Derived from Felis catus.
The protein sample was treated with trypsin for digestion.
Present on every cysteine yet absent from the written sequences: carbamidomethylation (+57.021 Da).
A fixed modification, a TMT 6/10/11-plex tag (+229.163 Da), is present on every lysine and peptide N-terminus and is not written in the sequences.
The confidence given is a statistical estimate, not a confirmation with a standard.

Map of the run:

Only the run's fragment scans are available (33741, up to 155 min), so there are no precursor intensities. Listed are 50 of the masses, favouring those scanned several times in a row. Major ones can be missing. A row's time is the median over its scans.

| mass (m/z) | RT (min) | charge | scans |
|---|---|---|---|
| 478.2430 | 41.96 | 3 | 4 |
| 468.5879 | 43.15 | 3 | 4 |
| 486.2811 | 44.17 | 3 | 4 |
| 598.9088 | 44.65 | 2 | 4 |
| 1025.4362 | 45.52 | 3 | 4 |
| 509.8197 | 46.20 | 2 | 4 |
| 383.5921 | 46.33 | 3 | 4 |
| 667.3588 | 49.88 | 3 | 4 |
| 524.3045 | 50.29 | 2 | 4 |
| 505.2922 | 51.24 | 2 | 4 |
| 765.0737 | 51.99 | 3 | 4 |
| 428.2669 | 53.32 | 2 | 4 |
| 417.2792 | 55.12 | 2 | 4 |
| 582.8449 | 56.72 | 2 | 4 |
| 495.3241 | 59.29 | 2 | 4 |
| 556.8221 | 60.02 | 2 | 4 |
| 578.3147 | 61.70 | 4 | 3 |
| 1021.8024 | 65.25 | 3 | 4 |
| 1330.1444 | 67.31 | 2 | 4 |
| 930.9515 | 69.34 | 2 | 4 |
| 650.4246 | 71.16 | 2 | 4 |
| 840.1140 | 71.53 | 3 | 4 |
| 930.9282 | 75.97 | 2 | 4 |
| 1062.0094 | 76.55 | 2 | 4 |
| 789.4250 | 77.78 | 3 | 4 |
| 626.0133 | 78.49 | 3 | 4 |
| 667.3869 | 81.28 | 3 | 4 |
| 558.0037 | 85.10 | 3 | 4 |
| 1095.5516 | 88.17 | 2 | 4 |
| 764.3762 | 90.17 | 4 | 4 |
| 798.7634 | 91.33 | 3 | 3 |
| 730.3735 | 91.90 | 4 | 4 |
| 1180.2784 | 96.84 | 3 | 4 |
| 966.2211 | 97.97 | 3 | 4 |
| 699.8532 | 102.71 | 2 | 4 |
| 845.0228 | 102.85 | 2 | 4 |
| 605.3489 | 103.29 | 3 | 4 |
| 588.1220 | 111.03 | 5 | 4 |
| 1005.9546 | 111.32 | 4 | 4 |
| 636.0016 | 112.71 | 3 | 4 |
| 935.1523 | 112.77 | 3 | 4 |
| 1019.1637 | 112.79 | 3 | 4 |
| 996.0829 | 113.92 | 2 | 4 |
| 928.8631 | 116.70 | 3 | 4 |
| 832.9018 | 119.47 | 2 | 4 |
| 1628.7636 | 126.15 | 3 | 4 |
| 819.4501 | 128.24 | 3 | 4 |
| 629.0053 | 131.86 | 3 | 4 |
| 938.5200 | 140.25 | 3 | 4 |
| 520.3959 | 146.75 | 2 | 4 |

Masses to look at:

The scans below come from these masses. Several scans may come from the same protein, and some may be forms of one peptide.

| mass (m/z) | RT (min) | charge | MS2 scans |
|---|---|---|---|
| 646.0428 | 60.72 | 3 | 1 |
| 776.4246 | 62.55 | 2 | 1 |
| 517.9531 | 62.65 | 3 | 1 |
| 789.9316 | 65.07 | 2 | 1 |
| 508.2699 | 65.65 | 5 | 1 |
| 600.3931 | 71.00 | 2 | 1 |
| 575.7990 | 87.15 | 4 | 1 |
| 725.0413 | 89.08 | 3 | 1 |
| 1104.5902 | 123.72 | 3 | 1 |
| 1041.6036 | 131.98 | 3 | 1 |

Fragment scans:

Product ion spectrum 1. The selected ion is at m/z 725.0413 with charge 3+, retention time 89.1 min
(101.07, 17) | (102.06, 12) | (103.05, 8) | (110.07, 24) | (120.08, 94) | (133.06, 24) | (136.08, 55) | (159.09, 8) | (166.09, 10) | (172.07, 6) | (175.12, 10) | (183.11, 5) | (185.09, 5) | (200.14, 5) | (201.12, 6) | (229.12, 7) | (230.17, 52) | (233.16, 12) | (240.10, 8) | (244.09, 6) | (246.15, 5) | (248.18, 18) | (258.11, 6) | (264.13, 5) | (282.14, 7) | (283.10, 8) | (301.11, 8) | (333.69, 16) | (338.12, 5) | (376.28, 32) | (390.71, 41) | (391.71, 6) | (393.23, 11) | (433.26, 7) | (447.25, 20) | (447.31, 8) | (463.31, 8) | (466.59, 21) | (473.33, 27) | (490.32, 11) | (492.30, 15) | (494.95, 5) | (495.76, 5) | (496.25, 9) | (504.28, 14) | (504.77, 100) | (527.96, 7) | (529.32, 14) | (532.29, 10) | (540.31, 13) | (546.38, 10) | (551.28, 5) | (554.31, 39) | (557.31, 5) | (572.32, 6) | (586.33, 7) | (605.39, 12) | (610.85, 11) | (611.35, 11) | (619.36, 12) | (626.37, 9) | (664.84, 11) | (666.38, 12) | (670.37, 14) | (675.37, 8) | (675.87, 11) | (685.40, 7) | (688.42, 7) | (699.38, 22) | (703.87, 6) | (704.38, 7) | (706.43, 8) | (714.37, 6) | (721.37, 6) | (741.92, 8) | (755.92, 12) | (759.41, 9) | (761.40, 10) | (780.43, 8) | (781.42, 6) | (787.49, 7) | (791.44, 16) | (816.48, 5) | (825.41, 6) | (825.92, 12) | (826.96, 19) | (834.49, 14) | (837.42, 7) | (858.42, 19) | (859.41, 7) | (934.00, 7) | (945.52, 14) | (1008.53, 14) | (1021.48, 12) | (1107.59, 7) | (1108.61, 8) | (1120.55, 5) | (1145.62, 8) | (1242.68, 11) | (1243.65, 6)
Top candidate: FSYSSGYVTLSMENK with an M+2 precursor (confidence 0.75); alternatively something else (confidence 0.25)
Identified fragments: imm E 102.06; imm F 120.08; imm Y 136.08; whole tag 230.17; y1 376.28; y2 490.32; y3 619.36; b4 714.37; y5 837.42; b6 858.42; b7 1021.48; b8 1120.55

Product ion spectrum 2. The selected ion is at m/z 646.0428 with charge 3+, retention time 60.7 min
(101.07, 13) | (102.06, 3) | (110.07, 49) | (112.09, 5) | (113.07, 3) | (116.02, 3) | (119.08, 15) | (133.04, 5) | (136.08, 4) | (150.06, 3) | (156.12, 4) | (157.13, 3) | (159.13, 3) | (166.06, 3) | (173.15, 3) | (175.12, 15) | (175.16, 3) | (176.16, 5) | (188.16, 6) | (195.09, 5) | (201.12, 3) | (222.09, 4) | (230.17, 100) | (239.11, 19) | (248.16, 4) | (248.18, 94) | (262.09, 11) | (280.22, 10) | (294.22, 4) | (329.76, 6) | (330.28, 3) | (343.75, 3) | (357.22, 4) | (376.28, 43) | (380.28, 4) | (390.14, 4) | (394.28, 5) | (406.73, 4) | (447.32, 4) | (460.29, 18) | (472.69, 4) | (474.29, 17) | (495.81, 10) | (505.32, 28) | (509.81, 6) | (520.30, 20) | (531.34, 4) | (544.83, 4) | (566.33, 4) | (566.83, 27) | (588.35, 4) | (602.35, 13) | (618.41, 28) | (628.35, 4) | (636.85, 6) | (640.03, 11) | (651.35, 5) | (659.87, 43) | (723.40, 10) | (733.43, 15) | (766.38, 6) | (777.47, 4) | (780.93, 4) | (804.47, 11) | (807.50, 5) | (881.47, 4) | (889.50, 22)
Top candidate: KVTCANADLEK (confidence 0.99)
Identified fragments: imm E 102.06; imm C(cam) 133.04; whole tag 230.17; b1++ 294.22; b2++ 343.75; y1 376.28; b3++ 394.28; b4++ 474.29; y2 505.32; b5++ 509.81; b6++ 566.83; b7++ 602.35; y3 618.41; p-H2O+++ 640.03; b8-NH3++ 651.35; b8++ 659.87; y4 733.43; b10++ 780.93; y5 804.47

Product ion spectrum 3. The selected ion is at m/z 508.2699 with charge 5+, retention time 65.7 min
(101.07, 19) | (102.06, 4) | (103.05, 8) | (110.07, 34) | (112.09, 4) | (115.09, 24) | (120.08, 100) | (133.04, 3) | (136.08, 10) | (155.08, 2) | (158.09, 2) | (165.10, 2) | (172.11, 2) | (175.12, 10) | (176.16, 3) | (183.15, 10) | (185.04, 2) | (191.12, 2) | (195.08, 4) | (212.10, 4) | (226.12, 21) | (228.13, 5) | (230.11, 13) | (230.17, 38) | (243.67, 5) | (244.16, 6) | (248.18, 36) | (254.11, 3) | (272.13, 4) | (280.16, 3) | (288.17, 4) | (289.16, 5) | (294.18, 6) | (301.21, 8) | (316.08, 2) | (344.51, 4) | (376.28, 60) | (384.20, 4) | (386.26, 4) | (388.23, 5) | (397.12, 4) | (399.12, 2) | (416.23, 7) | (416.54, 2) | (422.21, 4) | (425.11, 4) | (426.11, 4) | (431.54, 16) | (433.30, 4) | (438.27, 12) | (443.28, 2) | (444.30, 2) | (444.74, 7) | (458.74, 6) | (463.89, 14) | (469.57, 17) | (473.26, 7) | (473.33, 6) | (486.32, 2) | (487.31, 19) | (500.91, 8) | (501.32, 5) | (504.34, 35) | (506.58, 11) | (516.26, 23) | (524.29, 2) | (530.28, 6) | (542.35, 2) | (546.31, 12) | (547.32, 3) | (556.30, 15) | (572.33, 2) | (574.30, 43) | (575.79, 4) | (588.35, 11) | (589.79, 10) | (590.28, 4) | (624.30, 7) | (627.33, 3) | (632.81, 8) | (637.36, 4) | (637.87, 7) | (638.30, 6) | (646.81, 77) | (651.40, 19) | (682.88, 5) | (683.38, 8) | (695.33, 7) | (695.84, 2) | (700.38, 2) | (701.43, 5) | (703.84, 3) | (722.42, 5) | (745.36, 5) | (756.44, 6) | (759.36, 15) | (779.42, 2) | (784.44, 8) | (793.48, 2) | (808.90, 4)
Top candidate: AHHFGHDFNPQVQAAFQK (confidence 0.99)
Identified fragments: imm Q 101.07; imm H 110.07; imm F 120.08; int(NP) 212.10; int(PQ) 226.12; int(QV) 228.13; whole tag 230.17; y2-NH3++ 244.16; b3++ 288.17; b1 301.21; b7+++ 344.51; y1 376.28; b9+++ 431.54; b2 438.27; b6++ 458.74; b10+++ 463.89; y2-NH3 487.31; y2 504.34; b11+++ 506.58; b7++ 516.26; b8++ 589.79; b9-NH3++ 638.30; b9++ 646.81; y3 651.40; b11++ 759.36; b5 779.42; y5 793.48; b12++ 808.90

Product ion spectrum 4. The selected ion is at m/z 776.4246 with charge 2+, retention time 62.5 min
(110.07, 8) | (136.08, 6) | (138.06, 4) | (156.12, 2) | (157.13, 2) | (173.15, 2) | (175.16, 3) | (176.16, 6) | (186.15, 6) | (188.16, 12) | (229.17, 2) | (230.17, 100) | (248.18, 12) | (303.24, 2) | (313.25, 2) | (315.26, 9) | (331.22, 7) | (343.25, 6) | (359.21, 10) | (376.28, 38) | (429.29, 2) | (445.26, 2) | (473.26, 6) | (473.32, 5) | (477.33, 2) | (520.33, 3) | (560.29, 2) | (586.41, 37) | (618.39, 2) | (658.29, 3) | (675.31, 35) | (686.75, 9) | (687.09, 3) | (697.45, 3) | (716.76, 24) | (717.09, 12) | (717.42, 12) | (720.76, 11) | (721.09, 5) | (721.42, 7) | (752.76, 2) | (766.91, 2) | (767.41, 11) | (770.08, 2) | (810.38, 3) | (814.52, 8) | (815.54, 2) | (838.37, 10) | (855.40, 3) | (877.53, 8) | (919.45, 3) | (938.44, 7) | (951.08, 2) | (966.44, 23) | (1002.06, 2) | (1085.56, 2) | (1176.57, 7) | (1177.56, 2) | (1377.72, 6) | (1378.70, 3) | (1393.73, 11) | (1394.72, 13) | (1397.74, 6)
Top candidate: ENSDYQPIK (confidence 0.99)
Identified fragments: imm Y 136.08; whole tag 230.17; a1 331.22; b1 359.21; y1 376.28; a2 445.26; b2 473.26; b3 560.29; y3 586.41; b4-NH3 658.29; b4 675.31; y4-NH3 697.45; p-H2O++ 767.41; b5 838.37; y5 877.53; a6 938.44; b6 966.44; b8 1176.57

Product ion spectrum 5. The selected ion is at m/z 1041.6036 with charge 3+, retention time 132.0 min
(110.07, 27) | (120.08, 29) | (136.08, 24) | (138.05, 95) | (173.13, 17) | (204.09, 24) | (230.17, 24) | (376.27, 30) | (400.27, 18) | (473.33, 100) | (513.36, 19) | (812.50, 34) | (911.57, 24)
Top candidate: GLLIGEVMSTVLSQEGIDILTHLPK with an M+1 precursor (confidence 0.85); alternatively something else (confidence 0.15)
Identified fragments: imm H 110.07; whole tag 230.17; y1 376.27; b2 400.27; y2 473.33; b3 513.36; b6 812.50; b7 911.57

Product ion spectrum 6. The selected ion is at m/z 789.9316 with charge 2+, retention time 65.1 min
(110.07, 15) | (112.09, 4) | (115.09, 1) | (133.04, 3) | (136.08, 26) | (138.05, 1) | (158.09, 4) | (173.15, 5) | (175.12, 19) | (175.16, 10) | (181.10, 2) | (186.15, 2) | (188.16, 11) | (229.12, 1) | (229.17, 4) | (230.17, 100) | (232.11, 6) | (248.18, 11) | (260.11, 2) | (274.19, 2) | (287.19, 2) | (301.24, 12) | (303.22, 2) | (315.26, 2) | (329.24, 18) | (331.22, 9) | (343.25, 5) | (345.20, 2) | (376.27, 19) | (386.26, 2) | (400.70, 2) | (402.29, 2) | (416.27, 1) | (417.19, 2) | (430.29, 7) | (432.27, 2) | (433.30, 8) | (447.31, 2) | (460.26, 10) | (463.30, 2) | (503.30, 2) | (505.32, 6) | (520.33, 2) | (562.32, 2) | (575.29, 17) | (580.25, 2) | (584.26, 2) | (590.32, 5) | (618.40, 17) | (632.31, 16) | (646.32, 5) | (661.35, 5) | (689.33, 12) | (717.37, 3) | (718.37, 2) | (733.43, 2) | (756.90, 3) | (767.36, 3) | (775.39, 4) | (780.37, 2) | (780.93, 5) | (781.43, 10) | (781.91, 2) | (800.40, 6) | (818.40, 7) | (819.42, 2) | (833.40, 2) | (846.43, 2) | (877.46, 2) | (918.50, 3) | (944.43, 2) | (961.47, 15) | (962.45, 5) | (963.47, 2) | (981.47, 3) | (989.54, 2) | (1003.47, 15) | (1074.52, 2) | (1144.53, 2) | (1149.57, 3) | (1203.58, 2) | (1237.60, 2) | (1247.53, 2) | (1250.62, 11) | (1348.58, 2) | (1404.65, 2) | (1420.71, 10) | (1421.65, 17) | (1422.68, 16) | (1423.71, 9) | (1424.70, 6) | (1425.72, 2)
Relative to scan 2, the neutral mass is about 357.26 Da lighter. The peaks in common include scan 2's y1, y2, y3 and y4.
Top candidate: VTCANADLEK (confidence 0.99)
Identified fragments: imm C(cam) 133.04; whole tag 230.17; a1 301.24; b1 329.24; y1 376.27; a2 402.29; b2 430.29; y2 505.32; a3 562.32; y8++ 575.29; b3 590.32; y3 618.40; b4 661.35; y4 733.43; b5 775.39; p-H2O++ 780.93; p-NH3++ 781.43; b6 846.43; y6 918.50; b7-NH3 944.43; b7 961.47; y7 989.54; b8 1074.52; y8 1149.57; b9 1203.58; y9 1250.62

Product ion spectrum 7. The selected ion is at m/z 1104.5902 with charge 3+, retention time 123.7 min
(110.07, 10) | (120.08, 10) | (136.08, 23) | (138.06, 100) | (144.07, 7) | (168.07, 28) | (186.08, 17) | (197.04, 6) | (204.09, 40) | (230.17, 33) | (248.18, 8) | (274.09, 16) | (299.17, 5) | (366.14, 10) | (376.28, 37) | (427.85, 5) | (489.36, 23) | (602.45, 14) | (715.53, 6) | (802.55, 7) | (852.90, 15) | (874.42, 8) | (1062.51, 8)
Top candidate: YGGGFYSTQDTINAIEGLTEYSLLIK (confidence 0.90)
Identified fragments: imm F 120.08; imm Y 136.08; whole tag 230.17; int(INA) 299.17; y1 376.28; y2 489.36; y3 602.45; y4 715.53; y5 802.55; b6 874.42; b8 1062.51

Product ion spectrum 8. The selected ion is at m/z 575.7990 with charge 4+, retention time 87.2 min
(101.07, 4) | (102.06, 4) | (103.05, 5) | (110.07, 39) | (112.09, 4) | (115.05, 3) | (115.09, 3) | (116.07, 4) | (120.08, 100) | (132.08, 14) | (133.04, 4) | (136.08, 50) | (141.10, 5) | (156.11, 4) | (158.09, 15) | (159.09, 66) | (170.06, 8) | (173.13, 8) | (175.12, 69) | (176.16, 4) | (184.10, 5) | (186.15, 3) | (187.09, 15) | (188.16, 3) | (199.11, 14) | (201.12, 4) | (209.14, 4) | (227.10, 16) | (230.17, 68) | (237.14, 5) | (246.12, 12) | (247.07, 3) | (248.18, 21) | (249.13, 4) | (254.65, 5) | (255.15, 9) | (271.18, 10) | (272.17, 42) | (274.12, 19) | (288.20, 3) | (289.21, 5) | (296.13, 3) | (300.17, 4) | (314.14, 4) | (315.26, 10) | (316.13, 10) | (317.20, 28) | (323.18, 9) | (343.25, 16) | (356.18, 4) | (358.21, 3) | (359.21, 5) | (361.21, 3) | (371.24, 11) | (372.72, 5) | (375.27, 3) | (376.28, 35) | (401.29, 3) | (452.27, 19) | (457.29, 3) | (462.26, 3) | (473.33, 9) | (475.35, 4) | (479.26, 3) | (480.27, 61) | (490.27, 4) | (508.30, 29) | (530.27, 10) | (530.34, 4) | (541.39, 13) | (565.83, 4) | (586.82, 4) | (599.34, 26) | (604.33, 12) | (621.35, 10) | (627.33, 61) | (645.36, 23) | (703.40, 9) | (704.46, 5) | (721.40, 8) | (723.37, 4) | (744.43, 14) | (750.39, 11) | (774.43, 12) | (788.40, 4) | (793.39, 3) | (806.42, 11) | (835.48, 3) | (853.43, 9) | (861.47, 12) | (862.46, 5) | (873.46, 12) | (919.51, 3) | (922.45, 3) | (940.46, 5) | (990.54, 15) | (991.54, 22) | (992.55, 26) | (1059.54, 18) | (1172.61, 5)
Top candidate: SYFPESWLWEVHHVPR with an M+2 precursor (confidence 0.99)
Identified fragments: imm E 102.06; imm H 110.07; imm R-NH3 112.09; imm F 120.08; imm Y 136.08; y1-NH3 158.09; imm W 159.09; y1 175.12; int(PE-CO) 199.11; int(VH-CO) 209.14; int(PE) 227.10; whole tag 230.17; int(VH) 237.14; int(SW-CO) 246.12; y4++ 254.65; y2-NH3 255.15; y2 272.17; int(SW) 274.12; a1 289.21; int(PES-H2O) 296.13; int(WL) 300.17; int(PES) 314.14; int(WE) 316.13; b1 317.20; y5++ 323.18; y3 371.24; y6++ 372.72; a2 452.27; b2-H2O 462.26; b2 480.27; y4 508.30; y8++ 530.27; y9++ 586.82; a3 599.34; b3 627.33; y5 645.36; y11++ 723.37; y6 744.43; b5 853.43; y7 873.46; b6-H2O 922.45; b6 940.46; y8 1059.54

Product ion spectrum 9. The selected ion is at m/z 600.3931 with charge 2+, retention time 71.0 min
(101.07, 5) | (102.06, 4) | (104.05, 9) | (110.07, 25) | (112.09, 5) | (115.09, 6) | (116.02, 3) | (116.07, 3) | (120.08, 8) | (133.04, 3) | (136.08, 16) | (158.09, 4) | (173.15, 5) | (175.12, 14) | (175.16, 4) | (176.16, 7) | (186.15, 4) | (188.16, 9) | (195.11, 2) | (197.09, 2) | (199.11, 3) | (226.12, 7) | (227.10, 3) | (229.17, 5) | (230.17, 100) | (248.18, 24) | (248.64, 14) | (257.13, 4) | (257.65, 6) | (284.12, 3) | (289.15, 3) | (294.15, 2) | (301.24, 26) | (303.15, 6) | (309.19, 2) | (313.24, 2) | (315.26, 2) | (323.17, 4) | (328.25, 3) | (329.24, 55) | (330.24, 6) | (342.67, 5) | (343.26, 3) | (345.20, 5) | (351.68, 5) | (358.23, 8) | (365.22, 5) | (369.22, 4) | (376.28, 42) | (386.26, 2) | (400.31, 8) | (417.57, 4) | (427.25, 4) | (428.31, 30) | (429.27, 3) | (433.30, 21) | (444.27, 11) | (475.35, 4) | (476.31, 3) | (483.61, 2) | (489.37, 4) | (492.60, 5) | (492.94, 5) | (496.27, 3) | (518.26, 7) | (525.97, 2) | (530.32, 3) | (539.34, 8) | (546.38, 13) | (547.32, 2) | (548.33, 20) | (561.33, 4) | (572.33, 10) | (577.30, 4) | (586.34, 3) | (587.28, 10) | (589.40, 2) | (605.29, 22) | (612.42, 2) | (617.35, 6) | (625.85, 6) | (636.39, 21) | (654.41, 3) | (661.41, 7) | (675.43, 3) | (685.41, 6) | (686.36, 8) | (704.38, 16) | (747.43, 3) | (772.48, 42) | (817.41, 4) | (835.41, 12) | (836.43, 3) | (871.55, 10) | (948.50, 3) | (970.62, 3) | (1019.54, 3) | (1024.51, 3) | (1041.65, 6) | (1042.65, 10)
Top candidate: VVPEGIK (confidence 0.99)
Identified fragments: imm E 102.06; whole tag 230.17; int(PEG) 284.12; a1 301.24; b1 329.24; y1 376.28; a2 400.31; b2 428.31; y3 546.38; b4-H2O 636.39; b4 654.41; y4 675.43; y5 772.48; y6 871.55

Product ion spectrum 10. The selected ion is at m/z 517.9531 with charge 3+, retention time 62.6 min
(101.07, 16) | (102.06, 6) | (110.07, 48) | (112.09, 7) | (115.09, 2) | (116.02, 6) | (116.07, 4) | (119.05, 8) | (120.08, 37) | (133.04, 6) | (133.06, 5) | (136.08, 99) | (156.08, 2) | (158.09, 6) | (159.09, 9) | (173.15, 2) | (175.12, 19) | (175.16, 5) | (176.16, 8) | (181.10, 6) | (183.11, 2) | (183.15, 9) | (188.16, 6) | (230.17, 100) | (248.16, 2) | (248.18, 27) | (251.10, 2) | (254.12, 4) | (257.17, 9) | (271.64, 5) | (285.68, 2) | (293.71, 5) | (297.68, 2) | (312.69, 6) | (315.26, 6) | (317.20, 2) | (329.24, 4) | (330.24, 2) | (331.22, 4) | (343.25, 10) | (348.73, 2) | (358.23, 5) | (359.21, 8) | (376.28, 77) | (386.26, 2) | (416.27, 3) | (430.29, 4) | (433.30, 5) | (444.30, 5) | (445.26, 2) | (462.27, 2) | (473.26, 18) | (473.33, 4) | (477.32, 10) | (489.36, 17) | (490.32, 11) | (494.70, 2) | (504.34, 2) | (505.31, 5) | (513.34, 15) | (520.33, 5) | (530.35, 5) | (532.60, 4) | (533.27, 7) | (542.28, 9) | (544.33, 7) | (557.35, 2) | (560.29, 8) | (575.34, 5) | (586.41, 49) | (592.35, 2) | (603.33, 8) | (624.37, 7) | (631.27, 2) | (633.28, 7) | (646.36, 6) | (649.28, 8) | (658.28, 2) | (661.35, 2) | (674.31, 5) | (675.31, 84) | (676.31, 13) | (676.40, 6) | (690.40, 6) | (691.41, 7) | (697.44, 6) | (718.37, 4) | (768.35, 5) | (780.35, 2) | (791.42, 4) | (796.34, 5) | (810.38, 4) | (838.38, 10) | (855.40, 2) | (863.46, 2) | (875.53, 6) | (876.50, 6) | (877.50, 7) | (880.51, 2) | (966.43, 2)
Same neutral mass as scan 4, in a different charge state and at about the same time. Shared peaks include that scan's b1, b2, b3, b4, b5, y1 and y3.
Top candidate: ENSDYQPIK (confidence 0.99)
Identified fragments: imm Q 101.07; imm E 102.06; imm Y 136.08; whole tag 230.17; y3++ 293.71; a1 331.22; b1 359.21; y1 376.28; a2 445.26; b2 473.26; y2 489.36; b3-H2O 542.28; b3 560.29; y3 586.41; b4-NH3 658.28; b4 675.31; y4-NH3 697.44; a5 810.38; b5 838.38

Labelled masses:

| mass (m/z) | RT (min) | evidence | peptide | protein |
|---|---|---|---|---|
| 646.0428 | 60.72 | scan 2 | KVTCANADLEK | Complement C5 (A0ABI7X0N2) |
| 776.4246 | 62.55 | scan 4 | ENSDYQPIK | Complement C5 (A0ABI7X0N2) |
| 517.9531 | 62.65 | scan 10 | ENSDYQPIK | Complement C5 (A0ABI7X0N2) |
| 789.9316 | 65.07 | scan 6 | VTCANADLEK | Complement C5 (A0ABI7X0N2) |
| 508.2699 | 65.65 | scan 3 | AHHFGHDFNPQVQAAFQK | HBB (or a close relative) |
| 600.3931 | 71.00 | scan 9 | VVPEGIK | Complement C5 (A0ABI7X0N2) |
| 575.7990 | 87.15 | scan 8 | SYFPESWLWEVHHVPR with an M+2 precursor | Complement C5 (A0ABI7X0N2) |
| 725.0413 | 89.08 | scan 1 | FSYSSGYVTLSMENK with an M+2 precursor (uncertain) | Complement C5 (A0ABI7X0N2), if the peptide is right |
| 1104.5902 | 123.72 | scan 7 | YGGGFYSTQDTINAIEGLTEYSLLIK | Complement C5 (A0ABI7X0N2) |
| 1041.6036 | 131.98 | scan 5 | GLLIGEVMSTVLSQEGIDILTHLPK with an M+1 precursor | Complement C5 (A0ABI7X0N2) |

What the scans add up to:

- Scans 2, 4, 5, 6, 7, 8, 9 and 10: 7 peptides of Complement C5 (C5, A0ABI7X0N2). These scans cover residues 768-783, 930-936, 982-1006, 1121-1129, 1281-1306 and 1604-1614 of its 1680 residues. Scan 1 may belong here too.